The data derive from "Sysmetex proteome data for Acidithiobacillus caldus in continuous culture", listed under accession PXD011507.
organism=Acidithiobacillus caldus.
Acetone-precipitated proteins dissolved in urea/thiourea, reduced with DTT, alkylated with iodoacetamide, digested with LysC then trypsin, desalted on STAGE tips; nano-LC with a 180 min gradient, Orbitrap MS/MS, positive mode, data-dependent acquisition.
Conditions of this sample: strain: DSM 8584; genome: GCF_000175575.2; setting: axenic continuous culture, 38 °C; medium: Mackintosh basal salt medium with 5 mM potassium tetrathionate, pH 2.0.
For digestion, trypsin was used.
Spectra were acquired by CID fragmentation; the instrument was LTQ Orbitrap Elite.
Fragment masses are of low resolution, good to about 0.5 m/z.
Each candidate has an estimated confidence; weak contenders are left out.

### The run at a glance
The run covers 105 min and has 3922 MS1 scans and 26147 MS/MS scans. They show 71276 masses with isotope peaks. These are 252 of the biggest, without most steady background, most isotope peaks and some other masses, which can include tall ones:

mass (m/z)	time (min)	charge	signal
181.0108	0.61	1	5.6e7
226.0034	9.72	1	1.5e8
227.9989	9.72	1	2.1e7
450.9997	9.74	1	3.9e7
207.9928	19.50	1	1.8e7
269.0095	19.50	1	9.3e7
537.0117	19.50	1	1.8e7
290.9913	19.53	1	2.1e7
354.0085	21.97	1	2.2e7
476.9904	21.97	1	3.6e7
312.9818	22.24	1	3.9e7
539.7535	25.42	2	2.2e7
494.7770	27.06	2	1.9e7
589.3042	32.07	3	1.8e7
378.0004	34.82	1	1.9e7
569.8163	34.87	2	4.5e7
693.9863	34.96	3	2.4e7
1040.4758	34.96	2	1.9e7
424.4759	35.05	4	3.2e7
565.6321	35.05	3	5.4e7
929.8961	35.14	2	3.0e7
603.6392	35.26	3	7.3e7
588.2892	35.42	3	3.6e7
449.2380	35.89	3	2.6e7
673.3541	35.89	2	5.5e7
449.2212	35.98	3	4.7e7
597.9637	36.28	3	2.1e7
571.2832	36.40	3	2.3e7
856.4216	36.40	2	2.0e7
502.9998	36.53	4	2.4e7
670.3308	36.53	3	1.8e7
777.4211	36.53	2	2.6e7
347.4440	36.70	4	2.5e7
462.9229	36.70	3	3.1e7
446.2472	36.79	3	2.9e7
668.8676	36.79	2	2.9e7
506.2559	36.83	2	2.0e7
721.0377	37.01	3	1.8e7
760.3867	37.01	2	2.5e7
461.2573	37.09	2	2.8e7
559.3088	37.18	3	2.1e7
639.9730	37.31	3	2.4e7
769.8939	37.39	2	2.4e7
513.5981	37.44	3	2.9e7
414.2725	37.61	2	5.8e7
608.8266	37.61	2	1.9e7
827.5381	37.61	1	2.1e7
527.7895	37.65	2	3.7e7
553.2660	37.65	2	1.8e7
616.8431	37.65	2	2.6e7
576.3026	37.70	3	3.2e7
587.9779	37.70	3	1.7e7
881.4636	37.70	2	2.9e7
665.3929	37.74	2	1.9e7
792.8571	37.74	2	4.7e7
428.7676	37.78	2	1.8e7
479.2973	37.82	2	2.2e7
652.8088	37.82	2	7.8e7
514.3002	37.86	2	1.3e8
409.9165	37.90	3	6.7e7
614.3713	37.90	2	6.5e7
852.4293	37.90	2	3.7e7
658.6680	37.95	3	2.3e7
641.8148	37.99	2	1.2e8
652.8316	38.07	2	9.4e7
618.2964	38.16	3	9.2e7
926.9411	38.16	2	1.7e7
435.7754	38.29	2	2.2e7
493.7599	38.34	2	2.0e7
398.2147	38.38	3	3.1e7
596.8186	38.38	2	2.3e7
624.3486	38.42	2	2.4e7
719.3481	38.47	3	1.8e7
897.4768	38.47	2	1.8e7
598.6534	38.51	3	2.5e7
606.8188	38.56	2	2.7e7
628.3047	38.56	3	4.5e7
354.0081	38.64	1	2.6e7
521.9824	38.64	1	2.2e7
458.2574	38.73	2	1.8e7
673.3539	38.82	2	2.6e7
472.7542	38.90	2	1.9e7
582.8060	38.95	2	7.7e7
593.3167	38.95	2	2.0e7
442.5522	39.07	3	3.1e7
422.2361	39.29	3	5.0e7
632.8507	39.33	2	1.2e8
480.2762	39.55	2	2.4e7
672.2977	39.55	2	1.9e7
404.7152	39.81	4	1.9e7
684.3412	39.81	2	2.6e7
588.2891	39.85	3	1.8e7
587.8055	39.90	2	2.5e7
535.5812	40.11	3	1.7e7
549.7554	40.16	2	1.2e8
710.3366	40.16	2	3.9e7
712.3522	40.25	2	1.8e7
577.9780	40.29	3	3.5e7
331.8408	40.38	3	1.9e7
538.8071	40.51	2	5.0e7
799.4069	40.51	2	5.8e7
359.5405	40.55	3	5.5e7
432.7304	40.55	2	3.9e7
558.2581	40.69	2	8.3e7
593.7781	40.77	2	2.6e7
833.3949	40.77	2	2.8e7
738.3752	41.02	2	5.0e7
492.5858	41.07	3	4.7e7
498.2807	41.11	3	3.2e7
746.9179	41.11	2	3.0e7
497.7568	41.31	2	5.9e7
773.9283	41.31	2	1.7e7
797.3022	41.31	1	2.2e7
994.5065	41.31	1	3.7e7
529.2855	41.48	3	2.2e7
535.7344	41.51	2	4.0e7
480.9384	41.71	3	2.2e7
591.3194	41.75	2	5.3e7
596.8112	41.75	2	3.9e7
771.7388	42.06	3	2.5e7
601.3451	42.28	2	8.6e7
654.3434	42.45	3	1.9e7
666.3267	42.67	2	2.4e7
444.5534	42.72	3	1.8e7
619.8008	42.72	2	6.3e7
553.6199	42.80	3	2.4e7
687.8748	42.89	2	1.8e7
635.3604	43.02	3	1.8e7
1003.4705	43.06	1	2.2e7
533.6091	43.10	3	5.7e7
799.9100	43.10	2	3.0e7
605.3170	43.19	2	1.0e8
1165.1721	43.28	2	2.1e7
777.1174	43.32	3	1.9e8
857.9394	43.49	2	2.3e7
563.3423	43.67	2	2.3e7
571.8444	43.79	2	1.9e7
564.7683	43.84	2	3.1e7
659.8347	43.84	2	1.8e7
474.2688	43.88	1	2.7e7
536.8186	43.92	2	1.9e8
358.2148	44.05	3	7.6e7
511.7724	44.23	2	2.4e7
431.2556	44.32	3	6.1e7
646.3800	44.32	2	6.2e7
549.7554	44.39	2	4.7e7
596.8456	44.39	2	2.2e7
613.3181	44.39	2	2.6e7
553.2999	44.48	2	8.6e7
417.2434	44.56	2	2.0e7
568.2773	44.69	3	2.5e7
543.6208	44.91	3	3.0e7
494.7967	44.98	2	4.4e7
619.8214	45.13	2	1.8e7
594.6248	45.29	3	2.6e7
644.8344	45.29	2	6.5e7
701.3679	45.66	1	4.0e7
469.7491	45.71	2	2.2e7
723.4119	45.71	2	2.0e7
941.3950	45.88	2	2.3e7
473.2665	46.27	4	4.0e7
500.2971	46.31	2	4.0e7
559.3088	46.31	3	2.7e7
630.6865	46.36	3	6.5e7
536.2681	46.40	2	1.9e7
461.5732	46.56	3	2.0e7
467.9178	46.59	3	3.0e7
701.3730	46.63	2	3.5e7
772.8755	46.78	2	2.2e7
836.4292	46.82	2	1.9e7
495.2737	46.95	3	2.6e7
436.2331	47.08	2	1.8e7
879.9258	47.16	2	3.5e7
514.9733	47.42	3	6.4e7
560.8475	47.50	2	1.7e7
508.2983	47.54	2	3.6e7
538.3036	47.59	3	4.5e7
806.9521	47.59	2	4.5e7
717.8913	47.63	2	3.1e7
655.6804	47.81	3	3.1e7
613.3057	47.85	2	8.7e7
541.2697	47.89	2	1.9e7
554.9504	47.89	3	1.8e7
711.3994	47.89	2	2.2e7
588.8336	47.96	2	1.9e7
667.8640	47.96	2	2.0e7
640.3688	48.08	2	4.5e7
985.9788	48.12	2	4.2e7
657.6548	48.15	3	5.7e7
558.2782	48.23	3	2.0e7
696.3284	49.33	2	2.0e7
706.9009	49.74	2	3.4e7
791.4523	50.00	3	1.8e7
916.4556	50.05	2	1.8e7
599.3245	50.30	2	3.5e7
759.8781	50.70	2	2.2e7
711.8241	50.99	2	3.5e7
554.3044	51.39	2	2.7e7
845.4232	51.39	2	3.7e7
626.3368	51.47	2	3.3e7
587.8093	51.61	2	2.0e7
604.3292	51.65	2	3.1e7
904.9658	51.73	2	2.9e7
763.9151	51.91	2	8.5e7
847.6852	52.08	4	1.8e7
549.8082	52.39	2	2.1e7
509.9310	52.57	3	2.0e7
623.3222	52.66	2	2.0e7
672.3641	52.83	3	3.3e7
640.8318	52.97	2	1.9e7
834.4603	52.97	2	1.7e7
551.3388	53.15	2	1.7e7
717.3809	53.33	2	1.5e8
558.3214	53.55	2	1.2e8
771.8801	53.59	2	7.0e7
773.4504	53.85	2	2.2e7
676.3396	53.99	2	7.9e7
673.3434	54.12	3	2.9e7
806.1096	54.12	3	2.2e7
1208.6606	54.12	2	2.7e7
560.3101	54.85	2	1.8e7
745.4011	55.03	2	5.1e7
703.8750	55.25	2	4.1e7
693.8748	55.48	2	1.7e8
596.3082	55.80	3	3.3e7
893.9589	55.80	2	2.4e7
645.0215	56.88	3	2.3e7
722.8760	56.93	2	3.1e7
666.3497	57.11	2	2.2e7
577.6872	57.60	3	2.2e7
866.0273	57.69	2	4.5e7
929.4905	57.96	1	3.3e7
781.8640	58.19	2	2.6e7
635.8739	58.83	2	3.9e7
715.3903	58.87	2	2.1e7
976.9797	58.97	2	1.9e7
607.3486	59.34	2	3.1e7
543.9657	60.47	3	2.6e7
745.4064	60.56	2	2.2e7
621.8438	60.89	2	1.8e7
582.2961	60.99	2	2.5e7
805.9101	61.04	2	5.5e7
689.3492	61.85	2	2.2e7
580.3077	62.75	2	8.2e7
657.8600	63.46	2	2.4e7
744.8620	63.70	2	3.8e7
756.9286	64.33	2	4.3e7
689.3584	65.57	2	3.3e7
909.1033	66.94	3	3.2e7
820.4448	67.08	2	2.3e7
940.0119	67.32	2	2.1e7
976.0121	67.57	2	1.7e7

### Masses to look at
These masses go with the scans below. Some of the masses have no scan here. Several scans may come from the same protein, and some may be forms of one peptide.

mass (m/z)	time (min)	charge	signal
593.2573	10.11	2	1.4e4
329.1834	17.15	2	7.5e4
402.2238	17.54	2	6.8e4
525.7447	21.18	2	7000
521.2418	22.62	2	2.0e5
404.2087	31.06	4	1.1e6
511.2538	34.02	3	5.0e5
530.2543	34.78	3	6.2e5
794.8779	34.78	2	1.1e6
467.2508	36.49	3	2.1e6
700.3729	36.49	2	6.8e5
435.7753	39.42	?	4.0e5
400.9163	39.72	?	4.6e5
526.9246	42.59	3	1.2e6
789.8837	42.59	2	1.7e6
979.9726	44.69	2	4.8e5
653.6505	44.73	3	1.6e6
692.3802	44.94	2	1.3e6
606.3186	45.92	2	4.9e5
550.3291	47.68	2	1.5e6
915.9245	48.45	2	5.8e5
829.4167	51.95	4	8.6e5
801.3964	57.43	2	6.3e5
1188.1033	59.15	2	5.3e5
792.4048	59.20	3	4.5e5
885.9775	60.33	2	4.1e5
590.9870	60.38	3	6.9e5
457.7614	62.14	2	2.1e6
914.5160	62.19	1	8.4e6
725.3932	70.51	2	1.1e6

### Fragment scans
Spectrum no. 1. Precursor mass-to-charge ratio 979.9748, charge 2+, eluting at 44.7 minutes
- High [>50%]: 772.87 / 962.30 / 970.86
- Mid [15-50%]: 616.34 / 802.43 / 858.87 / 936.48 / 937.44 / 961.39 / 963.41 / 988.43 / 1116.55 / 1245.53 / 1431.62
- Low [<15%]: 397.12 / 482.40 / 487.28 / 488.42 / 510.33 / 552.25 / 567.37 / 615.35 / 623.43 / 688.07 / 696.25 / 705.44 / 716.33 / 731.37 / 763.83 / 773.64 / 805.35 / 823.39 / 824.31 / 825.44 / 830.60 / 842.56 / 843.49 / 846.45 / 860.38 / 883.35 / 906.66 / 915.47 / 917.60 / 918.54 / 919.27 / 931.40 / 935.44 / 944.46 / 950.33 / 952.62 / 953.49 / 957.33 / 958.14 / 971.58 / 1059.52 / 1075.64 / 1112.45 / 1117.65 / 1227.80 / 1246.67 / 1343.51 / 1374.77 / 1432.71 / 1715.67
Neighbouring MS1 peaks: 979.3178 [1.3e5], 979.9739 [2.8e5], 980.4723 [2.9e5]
Sequence: ELGDLGEEGAGEADELARK
Posterior probability: 99%
Assigned peaks:
b4-18: 397.12
y4: 487.28
b5-18: 510.33
b6-18: 567.37
y5: 616.34
y12^2: 623.43
b7-18: 696.25
y14^2: 716.33
y6: 731.37
y15^2: 772.87
y7: 802.43
b8-18: 825.44
y16^2: 830.60
y17^2: 858.87
b9-17: 883.35
y18^2: 915.47
y8: 931.40
b10-18: 953.49
precursor-18^2: 970.86
y9: 988.43
y10: 1059.52
y11: 1116.55
y11 isotope: 1117.65
y12: 1245.53
y12 isotope: 1246.67
b14: 1343.51
y14: 1431.62
y14 isotope: 1432.71

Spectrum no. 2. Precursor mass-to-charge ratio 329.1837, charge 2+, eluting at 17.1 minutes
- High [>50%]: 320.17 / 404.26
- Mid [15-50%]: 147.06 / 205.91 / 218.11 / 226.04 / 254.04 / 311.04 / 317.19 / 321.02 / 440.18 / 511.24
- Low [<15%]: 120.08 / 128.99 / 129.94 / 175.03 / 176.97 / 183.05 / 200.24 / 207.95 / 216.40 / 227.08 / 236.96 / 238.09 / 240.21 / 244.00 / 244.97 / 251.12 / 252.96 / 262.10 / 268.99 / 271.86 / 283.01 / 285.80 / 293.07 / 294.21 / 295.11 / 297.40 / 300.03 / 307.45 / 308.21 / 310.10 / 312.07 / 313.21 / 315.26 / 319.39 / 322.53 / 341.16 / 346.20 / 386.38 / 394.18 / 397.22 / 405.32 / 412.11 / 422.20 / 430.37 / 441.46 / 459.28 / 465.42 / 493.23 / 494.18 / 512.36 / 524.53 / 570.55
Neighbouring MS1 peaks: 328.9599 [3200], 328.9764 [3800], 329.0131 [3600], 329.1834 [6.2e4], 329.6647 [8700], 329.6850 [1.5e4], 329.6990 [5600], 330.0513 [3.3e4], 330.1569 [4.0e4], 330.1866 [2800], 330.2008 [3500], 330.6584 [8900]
Sequence: GAPDAVK
Posterior probability: 35%
Assigned peaks:
y1: 147.06
b3: 226.04
y3: 317.19
precursor-18^2: 320.17
b4: 341.16
b5-18: 394.18
b5: 412.11
b6-18: 493.23
b6-18 isotope: 494.18
b6: 511.24
b6 isotope: 512.36

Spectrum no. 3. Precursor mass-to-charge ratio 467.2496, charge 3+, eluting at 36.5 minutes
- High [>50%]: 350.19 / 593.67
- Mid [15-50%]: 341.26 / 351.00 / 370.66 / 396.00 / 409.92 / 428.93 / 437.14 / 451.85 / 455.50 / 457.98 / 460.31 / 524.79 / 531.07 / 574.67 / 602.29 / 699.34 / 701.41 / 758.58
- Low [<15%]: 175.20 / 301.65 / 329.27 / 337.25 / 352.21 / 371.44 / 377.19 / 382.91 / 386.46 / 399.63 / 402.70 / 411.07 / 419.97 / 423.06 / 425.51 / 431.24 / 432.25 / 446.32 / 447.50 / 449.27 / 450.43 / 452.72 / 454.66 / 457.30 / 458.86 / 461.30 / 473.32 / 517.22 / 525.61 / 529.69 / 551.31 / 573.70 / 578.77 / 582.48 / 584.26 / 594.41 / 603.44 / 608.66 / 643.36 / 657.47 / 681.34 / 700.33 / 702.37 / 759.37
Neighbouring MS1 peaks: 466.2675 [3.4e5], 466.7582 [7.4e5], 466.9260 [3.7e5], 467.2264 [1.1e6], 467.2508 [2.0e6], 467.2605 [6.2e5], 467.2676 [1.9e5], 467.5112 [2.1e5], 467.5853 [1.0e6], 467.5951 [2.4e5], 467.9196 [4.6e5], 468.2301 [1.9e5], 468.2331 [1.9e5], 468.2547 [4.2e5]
Sequence: DVHIHVPEGATPK
Posterior probability: 98%
Assigned peaks:
y7^2: 350.19
y11^3: 396.00
y8^2 or b7^2: 399.63
b8-18^2: 455.50
y5: 473.32
y10^2: 524.79
b11^2: 578.77
y11^2: 593.67
y6 or b5: 602.29
y7-18: 681.34
y7: 699.34
y7 isotope: 700.33
b6: 701.41
b6 isotope: 702.37

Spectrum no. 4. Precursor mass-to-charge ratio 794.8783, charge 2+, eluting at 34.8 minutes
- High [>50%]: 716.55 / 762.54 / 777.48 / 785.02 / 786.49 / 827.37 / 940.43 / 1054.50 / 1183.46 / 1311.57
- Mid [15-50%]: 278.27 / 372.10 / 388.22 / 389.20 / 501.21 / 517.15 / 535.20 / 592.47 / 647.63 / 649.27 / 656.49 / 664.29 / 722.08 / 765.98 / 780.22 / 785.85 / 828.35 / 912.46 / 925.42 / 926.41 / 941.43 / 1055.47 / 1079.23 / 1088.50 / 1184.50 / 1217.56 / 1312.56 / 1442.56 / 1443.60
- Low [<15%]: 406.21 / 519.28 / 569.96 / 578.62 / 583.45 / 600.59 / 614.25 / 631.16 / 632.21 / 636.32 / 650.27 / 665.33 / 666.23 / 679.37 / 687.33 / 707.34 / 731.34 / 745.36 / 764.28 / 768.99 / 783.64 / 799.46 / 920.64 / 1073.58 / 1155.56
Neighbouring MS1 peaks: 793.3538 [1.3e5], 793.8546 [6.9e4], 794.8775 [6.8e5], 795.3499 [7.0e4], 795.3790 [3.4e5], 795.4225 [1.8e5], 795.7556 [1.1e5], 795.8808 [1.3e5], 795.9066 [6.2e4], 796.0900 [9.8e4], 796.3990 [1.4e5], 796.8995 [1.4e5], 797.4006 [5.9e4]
Sequence: SQREYYLNEQMK
Posterior probability: 99%
Assigned peaks:
y2: 278.27
b3: 372.10
y3-18: 388.22
y3-17: 389.20
y3: 406.21
b4: 501.21
y4-18: 517.15
y4: 535.20
b9^2: 592.47
y5-17: 632.21
a5: 636.32
y5: 649.27
y5 isotope: 650.27
b10^2: 656.49
b5: 664.29
b5 isotope: 665.33
y10^2: 687.33
y6-17: 745.36
y6: 762.54
b6: 827.37
b6 isotope: 828.35
a7: 912.46
y7: 925.42
y7 isotope: 926.41
b7: 940.43
b7 isotope: 941.43
b8: 1054.50
b8 isotope: 1055.47
y8: 1088.50
a9: 1155.56
b9: 1183.46
b9 isotope: 1184.50
y9: 1217.56
b10: 1311.57
b10 isotope: 1312.56
b11: 1442.56
b11 isotope: 1443.60

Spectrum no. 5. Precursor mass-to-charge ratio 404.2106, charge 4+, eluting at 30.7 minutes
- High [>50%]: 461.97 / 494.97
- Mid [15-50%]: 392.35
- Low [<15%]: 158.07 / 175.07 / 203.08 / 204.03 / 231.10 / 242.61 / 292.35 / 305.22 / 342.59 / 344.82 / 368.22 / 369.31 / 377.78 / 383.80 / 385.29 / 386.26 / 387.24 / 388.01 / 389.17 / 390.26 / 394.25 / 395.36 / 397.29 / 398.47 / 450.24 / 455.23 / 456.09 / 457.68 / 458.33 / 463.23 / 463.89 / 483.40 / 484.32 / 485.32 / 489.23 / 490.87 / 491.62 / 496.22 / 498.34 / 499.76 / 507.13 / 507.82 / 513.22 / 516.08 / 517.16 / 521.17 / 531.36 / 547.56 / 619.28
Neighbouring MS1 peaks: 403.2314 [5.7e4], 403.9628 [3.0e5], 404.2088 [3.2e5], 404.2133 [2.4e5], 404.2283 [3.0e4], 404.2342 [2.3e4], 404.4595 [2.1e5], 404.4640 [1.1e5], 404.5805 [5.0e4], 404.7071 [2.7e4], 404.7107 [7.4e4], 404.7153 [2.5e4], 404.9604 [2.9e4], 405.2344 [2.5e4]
Sequence: no reliable match

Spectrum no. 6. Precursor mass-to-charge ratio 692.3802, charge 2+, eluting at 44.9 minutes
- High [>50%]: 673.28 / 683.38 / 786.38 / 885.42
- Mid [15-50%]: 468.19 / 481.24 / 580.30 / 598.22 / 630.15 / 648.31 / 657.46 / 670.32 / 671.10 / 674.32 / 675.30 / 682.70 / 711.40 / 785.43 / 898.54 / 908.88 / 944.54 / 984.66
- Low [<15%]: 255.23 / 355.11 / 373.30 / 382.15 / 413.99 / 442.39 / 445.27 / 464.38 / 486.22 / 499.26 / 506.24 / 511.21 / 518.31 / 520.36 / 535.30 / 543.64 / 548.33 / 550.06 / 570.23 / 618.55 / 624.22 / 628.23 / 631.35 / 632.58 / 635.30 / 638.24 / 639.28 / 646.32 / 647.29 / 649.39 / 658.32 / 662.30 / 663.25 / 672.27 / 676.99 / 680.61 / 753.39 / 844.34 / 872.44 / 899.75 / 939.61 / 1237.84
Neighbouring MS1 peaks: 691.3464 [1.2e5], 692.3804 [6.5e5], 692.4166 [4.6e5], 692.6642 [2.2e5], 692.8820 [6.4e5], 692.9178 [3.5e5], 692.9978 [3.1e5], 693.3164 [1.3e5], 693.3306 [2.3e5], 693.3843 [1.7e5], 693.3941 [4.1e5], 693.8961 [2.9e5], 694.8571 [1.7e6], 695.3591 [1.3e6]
Sequence: GGIATVVIPADNEK
Posterior probability: 99%
Assigned peaks:
b5-18: 382.15
b6-18: 481.24
b6: 499.26
b7-18: 580.30
b7: 598.22
y12^2: 635.30
y6: 673.28
y6 isotope: 674.32
precursor-18^2: 683.38
b8: 711.40
y7: 786.38
y8: 885.42

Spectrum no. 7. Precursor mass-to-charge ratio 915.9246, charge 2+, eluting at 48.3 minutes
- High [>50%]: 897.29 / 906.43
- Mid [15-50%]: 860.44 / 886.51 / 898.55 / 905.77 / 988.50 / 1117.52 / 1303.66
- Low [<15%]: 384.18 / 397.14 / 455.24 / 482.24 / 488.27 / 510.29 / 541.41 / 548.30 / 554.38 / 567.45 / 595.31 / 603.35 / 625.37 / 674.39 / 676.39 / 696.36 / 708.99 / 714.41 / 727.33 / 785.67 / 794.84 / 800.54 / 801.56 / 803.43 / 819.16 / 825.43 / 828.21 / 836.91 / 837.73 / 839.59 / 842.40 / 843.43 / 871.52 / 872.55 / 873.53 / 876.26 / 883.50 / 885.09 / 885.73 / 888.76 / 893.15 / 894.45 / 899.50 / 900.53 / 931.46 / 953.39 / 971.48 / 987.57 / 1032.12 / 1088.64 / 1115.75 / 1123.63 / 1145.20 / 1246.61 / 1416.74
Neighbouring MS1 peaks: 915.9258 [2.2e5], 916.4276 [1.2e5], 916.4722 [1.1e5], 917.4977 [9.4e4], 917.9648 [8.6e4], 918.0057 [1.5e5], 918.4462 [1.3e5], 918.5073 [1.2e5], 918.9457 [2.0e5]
Relative to scan 1, the neutral mass is about 128.10 Da lighter. Moved by the same mass: scan 1's y5 to 488.27 (y4 here), y6 to 603.35 (y5 here), y7 to 674.39 (y6 here), y8 to 803.43 (y7 here), y9 to 860.44 (y8 here).
Sequence: ELGDLGEEGAGEADELAR
Posterior probability: 99%
Assigned peaks:
b4-18: 397.14
y4: 488.27
b5-18: 510.29
b6-18: 567.45
y5: 603.35
y6: 674.39
b7-18: 696.36
y14^2: 708.99
b7: 714.41
y16^2: 794.84
y7: 803.43
b8-18: 825.43
b8: 843.43
y8: 860.44
precursor-18^2: 906.43
y9: 931.46
b10-18: 953.39
y10: 988.50
y11: 1117.52
y12: 1246.61
y13: 1303.66
y14: 1416.74

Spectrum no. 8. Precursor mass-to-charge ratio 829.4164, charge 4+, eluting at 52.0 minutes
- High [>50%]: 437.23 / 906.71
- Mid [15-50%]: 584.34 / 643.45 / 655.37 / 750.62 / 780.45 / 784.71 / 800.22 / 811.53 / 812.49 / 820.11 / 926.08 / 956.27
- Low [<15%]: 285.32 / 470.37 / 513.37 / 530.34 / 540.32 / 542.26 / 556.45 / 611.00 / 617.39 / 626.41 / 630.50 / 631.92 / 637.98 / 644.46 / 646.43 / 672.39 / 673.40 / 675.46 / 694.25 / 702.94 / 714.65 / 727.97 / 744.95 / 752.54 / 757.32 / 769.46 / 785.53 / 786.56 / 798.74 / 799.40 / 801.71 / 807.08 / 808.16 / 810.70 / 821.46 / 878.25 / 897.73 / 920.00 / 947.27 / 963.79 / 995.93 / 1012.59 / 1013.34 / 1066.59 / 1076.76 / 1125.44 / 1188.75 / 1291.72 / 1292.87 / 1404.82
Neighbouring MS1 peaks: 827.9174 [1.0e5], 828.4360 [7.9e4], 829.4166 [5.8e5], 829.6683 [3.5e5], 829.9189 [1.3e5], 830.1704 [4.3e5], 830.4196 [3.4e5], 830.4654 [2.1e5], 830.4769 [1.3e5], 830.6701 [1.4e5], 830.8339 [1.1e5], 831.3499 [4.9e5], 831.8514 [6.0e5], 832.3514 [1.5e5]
Sequence: MPTPLPEGNEPGALVGSVNPVGDKKGEGSATTAH
Posterior probability: 90%
Assigned peaks:
b5: 540.32
b12^2: 611.00
y7-18: 626.41
y20^3: 637.98
b13^2: 646.43
y21^3: 675.46
y15^2: 727.97
y24^3: 750.62
b15^2: 752.54
y18^2: 878.25
y19^2: 906.71
y29^3: 926.08
y20^2: 956.27
y31^3: 995.93
y21^2: 1012.59
b10: 1066.59
y23^2: 1076.76
y24^2: 1125.44
b13: 1291.72
b13 isotope: 1292.87
b14: 1404.82

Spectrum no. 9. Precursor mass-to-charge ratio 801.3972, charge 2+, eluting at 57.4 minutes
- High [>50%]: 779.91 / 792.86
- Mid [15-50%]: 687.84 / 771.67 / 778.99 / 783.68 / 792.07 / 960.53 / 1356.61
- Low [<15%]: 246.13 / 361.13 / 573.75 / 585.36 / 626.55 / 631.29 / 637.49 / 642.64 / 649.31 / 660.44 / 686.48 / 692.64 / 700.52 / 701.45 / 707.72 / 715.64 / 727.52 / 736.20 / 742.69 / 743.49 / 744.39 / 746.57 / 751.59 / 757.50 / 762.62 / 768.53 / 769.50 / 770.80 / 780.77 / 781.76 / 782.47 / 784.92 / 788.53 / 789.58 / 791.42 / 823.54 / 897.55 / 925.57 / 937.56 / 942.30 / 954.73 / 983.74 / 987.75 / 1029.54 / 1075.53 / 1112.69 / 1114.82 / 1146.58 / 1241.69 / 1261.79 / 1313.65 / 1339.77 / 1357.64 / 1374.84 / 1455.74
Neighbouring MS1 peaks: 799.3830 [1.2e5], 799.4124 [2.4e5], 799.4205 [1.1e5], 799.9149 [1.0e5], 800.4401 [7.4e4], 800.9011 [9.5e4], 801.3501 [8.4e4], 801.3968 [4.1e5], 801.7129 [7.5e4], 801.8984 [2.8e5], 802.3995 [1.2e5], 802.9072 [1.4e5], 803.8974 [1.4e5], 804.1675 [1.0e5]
Sequence: [Carbamyl]-AILDADHYGLEDVK
Posterior probability: 85%
Assigned peaks:
y2: 246.13
y3: 361.13
y10^2: 573.75
y5-18: 585.36
y6: 660.44
y12^2: 687.84
y13^2: 744.39
precursor-18^2: 792.86
y7: 823.54
y8: 960.53
y9: 1075.53
b10: 1112.69
y10: 1146.58
b11: 1241.69
y11: 1261.79
b12: 1356.61
y12: 1374.84
b13: 1455.74

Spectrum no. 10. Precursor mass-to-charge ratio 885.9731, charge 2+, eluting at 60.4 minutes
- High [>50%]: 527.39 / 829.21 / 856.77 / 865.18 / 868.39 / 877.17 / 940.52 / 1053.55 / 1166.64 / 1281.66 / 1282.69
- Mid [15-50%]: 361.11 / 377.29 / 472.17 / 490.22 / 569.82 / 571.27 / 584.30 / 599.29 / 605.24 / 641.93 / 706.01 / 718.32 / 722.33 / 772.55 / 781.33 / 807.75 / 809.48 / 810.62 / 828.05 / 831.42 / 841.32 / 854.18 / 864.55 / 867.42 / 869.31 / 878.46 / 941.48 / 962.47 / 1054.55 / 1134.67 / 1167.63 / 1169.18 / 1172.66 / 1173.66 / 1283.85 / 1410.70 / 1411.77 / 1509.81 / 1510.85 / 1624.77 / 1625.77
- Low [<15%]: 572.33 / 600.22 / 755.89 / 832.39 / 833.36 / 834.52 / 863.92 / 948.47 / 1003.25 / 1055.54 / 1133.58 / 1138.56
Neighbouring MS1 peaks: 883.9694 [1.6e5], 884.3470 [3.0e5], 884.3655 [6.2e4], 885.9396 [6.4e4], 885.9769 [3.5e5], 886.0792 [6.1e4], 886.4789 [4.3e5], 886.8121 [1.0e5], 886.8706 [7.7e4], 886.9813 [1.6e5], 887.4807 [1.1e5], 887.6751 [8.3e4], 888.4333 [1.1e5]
Sequence: VQTRNPLMLLDEVDK
Posterior probability: 90%
Assigned peaks:
y3: 361.11
y4-18: 472.17
y4: 490.22
b9^2: 527.39
a5: 571.27
b5: 599.29
b5 isotope: 600.22
y5: 605.24
b12^2: 706.01
y6: 718.32
y12^2: 722.33
y13^2: 772.55
b7: 809.48
b7 isotope: 810.62
y7: 831.42
y7 isotope: 832.39
precursor-18^2: 877.17
b8: 940.52
b8 isotope: 941.48
y8: 962.47
b9: 1053.55
b9 isotope: 1054.55
b10: 1166.64
b10 isotope: 1167.63
y10: 1172.66
y10 isotope: 1173.66
b11: 1281.66
b11 isotope: 1282.69
b12: 1410.70
b12 isotope: 1411.77
b13: 1509.81
b13 isotope: 1510.85
b14: 1624.77
b14 isotope: 1625.77

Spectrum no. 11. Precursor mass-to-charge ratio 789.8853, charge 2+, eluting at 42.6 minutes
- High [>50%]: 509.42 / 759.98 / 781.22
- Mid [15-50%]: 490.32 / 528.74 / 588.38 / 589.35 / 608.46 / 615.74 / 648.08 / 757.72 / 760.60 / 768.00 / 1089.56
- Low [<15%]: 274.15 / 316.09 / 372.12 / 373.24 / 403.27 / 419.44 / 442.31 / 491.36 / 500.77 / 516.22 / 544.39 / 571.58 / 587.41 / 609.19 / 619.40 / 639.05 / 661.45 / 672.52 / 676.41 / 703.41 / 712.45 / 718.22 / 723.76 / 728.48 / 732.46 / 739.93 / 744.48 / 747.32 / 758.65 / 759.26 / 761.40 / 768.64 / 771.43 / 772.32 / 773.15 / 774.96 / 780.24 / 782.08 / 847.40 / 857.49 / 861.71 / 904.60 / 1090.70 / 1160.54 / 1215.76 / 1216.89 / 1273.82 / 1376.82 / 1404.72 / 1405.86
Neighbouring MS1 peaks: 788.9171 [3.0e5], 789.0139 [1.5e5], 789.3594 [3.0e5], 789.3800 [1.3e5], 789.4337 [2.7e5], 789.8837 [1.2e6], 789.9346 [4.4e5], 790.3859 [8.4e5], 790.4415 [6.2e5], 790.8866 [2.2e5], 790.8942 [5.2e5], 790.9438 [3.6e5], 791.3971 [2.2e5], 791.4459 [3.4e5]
Sequence: SGTSNDRELEALMR
Posterior probability: 99%
Assigned peaks:
y3: 419.44
y4: 490.32
y4 isotope: 491.36
y8^2: 509.42
b6-18: 544.39
y5: 619.40
y6: 732.46
precursor-18^2: 781.22
b8: 847.40
y7: 861.71
b10: 1089.56
b10 isotope: 1090.70
b11: 1160.54
b12: 1273.82
a13: 1376.82
b13: 1404.72
b13 isotope: 1405.86

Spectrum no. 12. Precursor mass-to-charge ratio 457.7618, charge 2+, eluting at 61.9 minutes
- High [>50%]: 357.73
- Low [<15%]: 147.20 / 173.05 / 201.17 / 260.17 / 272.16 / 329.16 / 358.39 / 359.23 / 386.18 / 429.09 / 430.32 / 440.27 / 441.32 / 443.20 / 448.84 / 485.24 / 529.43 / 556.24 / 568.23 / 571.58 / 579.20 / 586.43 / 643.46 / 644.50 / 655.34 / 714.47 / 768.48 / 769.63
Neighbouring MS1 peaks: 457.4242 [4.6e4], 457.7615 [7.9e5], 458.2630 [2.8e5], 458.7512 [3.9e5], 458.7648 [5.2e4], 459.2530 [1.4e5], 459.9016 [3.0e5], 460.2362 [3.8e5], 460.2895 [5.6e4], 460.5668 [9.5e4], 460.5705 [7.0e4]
Sequence: [Carbamyl]-DLGRAAIR
Posterior probability: 85%
Assigned peaks:
b2: 272.16
b3: 329.16
y3: 359.23
y4: 430.32
b4: 485.24
b5: 556.24
y5: 586.43
y6: 643.46
y6 isotope: 644.50

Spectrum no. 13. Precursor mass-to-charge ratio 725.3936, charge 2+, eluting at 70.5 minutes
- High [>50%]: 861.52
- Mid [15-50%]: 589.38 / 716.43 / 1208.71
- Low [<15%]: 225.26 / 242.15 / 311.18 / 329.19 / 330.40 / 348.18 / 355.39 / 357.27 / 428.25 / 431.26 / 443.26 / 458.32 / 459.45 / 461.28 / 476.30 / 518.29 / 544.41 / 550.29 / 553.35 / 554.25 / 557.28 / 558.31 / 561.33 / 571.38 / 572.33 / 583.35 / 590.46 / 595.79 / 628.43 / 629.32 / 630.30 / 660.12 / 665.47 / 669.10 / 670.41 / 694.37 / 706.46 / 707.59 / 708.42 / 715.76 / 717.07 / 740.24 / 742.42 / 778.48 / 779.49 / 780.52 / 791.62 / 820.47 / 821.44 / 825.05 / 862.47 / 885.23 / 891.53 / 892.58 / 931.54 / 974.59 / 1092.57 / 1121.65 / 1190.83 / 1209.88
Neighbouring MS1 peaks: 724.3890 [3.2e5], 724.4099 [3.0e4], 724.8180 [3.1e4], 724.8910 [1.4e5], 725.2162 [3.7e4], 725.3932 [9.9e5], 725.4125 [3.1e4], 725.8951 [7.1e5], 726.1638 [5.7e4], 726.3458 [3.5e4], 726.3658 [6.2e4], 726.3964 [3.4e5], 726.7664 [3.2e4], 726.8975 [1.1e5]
Sequence: IQSFIPVDDFLR
Posterior probability: 99%
Assigned peaks:
b2: 242.15
b3-18: 311.18
b3: 329.19
y7^2: 431.26
b4-18: 458.32
b4: 476.30
y4: 550.29
b5-18: 571.38
b5: 589.38
b5 isotope: 590.46
y5: 665.47
precursor-18^2: 716.43
y7: 861.52
y7 isotope: 862.47
y8: 974.59
y9: 1121.65
y10: 1208.71
y10 isotope: 1209.88

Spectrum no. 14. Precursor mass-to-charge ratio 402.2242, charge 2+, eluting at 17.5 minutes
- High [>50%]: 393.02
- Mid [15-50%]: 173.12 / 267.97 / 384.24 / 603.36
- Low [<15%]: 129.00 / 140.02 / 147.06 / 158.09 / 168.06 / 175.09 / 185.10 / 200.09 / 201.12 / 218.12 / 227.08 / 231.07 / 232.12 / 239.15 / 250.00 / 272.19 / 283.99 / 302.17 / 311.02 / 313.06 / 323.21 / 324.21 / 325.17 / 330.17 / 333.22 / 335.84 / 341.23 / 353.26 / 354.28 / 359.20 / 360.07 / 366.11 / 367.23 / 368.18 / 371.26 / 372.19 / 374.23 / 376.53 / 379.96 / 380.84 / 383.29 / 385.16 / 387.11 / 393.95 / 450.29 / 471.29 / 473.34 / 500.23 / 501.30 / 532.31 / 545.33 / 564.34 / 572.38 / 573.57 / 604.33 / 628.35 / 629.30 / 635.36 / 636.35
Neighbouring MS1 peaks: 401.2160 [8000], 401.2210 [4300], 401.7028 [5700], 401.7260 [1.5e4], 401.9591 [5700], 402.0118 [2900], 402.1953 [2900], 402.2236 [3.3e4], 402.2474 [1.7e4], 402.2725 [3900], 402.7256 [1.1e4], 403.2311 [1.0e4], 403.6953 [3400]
Sequence: SIAQATGR
Posterior probability: 98%
Assigned peaks:
y1-17: 158.09
a2: 173.12
y1: 175.09
b2: 201.12
y2: 232.12
b3: 272.19
y6^2: 302.17
y3: 333.22
b4-17: 383.29
precursor-18^2: 393.02
b5: 471.29
y5: 532.31
b6: 572.38
b6 isotope: 573.57
y6: 603.36
y6 isotope: 604.33

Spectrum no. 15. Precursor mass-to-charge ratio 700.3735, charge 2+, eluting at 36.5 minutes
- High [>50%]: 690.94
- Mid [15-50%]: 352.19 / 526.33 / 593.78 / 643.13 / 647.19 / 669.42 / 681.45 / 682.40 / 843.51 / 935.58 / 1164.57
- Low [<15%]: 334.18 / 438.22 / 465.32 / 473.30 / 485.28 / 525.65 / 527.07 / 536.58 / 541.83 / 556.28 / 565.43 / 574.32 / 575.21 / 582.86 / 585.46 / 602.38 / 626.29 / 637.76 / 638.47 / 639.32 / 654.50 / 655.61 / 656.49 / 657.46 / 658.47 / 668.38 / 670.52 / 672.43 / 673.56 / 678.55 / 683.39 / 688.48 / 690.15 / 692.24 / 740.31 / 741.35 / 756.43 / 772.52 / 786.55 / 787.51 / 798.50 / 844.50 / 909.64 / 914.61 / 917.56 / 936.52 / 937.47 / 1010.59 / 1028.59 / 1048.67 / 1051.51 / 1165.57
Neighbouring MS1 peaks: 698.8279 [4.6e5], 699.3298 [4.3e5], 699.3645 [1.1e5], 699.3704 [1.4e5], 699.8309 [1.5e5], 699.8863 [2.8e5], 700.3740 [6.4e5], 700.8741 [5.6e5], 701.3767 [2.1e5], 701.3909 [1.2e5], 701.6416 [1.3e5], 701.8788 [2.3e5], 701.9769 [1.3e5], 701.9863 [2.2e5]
Sequence: DVHIHVPEGATPK
Posterior probability: 99%
Assigned peaks:
b3-18: 334.18
b3: 352.19
b4: 465.32
y5: 473.30
a5: 574.32
b5 or y6: 602.38
y12^2: 643.13
y7-18: 681.45
y7-17: 682.40
precursor-18^2: 690.94
y8 or b7: 798.50
b8-18: 909.64
y9-18: 917.56
y9: 935.58
y9 isotope: 936.52
y10: 1048.67

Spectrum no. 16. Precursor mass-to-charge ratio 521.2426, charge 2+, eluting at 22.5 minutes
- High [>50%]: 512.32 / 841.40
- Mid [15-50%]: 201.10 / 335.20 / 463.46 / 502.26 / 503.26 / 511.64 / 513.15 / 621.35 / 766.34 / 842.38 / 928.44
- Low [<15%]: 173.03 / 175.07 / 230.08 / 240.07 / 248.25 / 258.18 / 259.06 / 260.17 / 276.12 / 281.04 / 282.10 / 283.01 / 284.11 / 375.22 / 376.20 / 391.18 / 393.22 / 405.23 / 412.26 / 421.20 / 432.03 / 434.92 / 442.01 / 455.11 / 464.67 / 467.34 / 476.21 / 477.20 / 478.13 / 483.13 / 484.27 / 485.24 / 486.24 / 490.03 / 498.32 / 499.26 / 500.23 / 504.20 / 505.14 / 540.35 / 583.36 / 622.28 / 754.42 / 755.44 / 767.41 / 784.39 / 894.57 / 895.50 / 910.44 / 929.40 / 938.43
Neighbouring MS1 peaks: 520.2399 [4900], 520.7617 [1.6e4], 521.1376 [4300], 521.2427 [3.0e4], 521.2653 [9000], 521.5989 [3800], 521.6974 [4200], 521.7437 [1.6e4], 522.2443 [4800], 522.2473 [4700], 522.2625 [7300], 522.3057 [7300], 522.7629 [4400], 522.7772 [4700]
Sequence: ISGYTEDEK
Posterior probability: 99%
Assigned peaks:
b2: 201.10
b3-18: 240.07
b3: 258.18
y2: 276.12
y3: 391.18
b4: 421.20
y4-18: 502.26
y4-17: 503.26
y4-17 isotope: 504.20
precursor-18^2: 512.32
y5: 621.35
y5 isotope: 622.28
b7: 766.34
y6: 784.39
y7: 841.40
y7 isotope: 842.38
y8-18: 910.44
y8: 928.44
y8 isotope: 929.40

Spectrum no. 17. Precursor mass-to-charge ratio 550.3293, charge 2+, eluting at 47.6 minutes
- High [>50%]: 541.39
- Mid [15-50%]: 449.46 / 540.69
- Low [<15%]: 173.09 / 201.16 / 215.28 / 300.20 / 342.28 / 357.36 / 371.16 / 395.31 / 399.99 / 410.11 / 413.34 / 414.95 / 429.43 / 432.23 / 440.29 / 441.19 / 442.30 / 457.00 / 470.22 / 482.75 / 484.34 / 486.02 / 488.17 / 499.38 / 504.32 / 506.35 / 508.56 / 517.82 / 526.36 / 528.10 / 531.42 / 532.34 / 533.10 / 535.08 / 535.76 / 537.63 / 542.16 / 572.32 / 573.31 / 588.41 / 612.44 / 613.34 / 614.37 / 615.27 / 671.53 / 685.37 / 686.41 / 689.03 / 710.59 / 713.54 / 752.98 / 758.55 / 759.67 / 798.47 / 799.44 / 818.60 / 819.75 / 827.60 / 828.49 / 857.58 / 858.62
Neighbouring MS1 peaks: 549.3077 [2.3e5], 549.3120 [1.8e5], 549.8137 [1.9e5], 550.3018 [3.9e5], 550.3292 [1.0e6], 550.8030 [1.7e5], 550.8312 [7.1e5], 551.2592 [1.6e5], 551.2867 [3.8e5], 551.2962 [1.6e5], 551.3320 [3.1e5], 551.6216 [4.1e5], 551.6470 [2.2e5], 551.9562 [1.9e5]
Sequence: none found

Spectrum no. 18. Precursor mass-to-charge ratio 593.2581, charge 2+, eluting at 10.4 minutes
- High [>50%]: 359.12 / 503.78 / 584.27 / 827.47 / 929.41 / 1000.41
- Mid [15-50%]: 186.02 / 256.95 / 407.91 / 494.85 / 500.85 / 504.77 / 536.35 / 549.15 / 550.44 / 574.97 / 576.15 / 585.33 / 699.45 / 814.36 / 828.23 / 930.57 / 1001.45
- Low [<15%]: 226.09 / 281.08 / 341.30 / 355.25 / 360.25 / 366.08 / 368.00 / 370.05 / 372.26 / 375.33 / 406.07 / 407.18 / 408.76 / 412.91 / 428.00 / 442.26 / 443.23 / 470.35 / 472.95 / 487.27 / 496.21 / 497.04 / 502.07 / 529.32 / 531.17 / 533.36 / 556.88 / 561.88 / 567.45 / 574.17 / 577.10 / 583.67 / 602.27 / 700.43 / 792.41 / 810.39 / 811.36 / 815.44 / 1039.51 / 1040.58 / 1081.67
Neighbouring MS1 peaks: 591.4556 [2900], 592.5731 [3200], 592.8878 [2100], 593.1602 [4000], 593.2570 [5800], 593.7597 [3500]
Sequence: NAADDDPQPDK
Posterior probability: 99%
Assigned peaks:
b2: 186.02
b3: 256.95
b4-17: 355.25
y3: 359.12
y3 isotope: 360.25
b4: 372.26
y7^2: 407.91
y4 or b5: 487.27
y9^2: 500.85
y10^2: 536.35
a6: 574.17
b6: 602.27
y6 or b7: 699.45
b8-17: 810.39
b8-17 isotope: 811.36
y7: 814.36
y7 isotope: 815.44
b8: 827.47
y8: 929.41
y8 isotope: 930.57
y9: 1000.41
y9 isotope: 1001.45
b10: 1039.51
b10 isotope: 1040.58

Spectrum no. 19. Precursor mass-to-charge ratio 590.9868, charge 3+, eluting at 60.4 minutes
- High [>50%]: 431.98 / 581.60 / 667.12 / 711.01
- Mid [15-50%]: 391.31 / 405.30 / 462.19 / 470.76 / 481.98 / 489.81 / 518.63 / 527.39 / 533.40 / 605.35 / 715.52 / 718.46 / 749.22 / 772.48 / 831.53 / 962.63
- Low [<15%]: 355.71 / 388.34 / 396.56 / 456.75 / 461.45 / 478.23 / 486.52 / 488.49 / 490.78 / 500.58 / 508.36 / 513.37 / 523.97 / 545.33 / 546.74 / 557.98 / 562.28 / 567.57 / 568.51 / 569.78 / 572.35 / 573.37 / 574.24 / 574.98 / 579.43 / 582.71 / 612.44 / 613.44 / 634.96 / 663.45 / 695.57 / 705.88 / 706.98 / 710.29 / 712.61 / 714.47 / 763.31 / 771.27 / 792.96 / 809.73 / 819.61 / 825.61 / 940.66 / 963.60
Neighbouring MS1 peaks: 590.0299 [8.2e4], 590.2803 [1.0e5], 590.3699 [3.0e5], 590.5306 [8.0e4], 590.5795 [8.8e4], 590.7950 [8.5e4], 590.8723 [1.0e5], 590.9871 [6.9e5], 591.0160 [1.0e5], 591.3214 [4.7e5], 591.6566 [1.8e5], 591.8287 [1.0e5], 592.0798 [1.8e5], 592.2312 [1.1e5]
The same neutral mass as scan 10, in a different charge state and at about the same time. Shared peaks include that scan's b8, b9^2, b12^2, y5, y6, y7, y8 and y13^2.
Sequence: VQTRNPLMLLDEVDK
Posterior probability: 99%
Assigned peaks:
b7^2: 405.30
b8^2: 470.76
y8^2 or y12^3: 481.98
b9^2: 527.39
y5: 605.35
y11-18^2: 634.96
b12^2: 705.88
y6: 718.46
y13^2: 772.48
y7: 831.53
b8: 940.66
y8: 962.63
y8 isotope: 963.60

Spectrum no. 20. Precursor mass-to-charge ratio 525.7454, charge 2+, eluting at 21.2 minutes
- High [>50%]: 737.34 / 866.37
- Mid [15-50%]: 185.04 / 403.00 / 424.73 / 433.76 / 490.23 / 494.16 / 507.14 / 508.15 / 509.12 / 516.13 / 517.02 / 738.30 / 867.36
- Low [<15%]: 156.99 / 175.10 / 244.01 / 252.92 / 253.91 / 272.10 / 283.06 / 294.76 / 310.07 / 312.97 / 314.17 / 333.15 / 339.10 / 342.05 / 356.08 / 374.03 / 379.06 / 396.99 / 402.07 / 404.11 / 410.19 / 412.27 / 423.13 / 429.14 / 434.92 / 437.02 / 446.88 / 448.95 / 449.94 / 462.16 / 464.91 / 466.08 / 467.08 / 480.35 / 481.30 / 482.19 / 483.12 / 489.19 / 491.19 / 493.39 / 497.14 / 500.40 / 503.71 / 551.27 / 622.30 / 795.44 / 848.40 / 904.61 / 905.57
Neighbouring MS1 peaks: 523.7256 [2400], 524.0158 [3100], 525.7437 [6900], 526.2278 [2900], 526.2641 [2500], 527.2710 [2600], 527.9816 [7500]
Sequence: ALEDAM[Oxidation]AGEK
Posterior probability: 99%
Assigned peaks:
b2: 185.04
b3: 314.17
y3: 333.15
y8-18^2: 424.73
b4: 429.14
y8^2: 433.76
b5-18: 482.19
y9^2: 490.23
precursor-18^2: 517.02
y5: 551.27
y6: 622.30
y7: 737.34
y7 isotope: 738.30
y8-18: 848.40
y8: 866.37
y8 isotope: 867.36

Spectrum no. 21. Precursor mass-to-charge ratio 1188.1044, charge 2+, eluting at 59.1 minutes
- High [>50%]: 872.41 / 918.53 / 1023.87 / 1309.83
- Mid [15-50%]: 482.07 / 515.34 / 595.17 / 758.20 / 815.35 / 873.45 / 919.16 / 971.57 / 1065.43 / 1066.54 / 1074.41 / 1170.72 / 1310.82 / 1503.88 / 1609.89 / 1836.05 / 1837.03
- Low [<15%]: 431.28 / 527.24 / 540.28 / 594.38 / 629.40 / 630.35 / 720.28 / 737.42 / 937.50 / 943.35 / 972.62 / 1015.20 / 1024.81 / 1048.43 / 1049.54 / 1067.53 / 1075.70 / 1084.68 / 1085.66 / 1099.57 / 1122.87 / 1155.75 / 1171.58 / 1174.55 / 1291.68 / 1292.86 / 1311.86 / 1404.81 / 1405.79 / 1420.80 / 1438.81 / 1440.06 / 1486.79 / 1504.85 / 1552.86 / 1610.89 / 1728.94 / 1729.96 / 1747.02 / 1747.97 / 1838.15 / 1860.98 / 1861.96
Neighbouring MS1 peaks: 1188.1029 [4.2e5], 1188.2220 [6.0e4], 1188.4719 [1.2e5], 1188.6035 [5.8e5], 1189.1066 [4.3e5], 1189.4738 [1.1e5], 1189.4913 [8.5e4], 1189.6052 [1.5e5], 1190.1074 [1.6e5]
Compared with scan 8, this peptide measures about 939.44 Da lighter. The peaks in common include that scan's b5, b10, b13 and b14.
Sequence: MPTPLPEGNEPGALVGSVNPVGDK
Posterior probability: 99%
Assigned peaks:
y5: 515.34
b5: 540.28
y6: 629.40
y6 isotope: 630.35
y8: 815.35
y9: 872.41
y9 isotope: 873.45
y19^2: 918.53
b9: 937.50
y10: 971.57
y10 isotope: 972.62
y21^2: 1023.87
b10-18: 1048.43
b10-17: 1049.54
b10: 1066.54
b10 isotope: 1067.53
y22^2: 1074.41
y11: 1084.68
y11 isotope: 1085.66
y23^2: 1122.87
y12: 1155.75
b13: 1291.68
b13 isotope: 1292.86
y14: 1309.83
y14 isotope: 1310.82
b14: 1404.81
b14 isotope: 1405.79
y15-18: 1420.80
y15: 1438.81
b15-17: 1486.79
b15: 1503.88
b15 isotope: 1504.85
y16: 1552.86
y17: 1609.89
y17 isotope: 1610.89
b18-18: 1728.94
b18: 1747.02
b18 isotope: 1747.97
y19: 1836.05
y19 isotope: 1837.03
b19: 1860.98
b19 isotope: 1861.96

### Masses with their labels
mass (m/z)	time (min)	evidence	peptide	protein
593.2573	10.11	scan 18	NAADDDPQPDK	lon
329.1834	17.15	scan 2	GAPDAVK (only a guess)	kdpB, if the peptide is right
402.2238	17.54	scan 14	SIAQATGR	lon
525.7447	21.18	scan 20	ALEDAM[Oxidation]AGEK	lon
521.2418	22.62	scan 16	ISGYTEDEK	lon
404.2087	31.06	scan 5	unassigned	-
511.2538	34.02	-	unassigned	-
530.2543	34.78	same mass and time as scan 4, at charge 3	SQREYYLNEQMK	lon
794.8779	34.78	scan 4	SQREYYLNEQMK	lon
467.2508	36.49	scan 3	DVHIHVPEGATPK	lon
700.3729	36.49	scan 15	DVHIHVPEGATPK	lon
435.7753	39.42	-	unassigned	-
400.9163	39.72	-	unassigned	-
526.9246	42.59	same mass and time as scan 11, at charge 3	SGTSNDRELEALMR	lon
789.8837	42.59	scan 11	SGTSNDRELEALMR	lon
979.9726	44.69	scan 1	ELGDLGEEGAGEADELARK	lon
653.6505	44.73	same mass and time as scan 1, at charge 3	ELGDLGEEGAGEADELARK	lon
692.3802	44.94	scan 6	GGIATVVIPADNEK	lon
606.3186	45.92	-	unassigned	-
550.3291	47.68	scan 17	unassigned	-
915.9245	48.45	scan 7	ELGDLGEEGAGEADELAR	lon
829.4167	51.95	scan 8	MPTPLPEGNEPGALVGSVNPVGDKKGEGSATTAH	lon
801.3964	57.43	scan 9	[Carbamyl]-AILDADHYGLEDVK	lon
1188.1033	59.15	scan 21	MPTPLPEGNEPGALVGSVNPVGDK	lon
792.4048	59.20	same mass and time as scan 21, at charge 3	MPTPLPEGNEPGALVGSVNPVGDK	lon
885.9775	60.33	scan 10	VQTRNPLMLLDEVDK	lon
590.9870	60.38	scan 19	VQTRNPLMLLDEVDK	lon
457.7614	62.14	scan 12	[Carbamyl]-DLGRAAIR	kdpB
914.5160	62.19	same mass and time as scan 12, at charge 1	[Carbamyl]-DLGRAAIR	kdpB
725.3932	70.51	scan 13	IQSFIPVDDFLR	lon

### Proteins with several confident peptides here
- Scans 1, 3, 4, 6, 7, 8, 9, 10, 11, 13, 14, 15, 16, 18, 19, 20 and 21: 15 peptides of Lon protease (lon, A0A1E7YVH2). These scans cover residues 48-57, 66-76, 109-120, 128-141, 233-244, 249-267, 328-341, 378-385, 423-437, 500-508, 673-685, 739-752 and 784-817 of its 817 residues.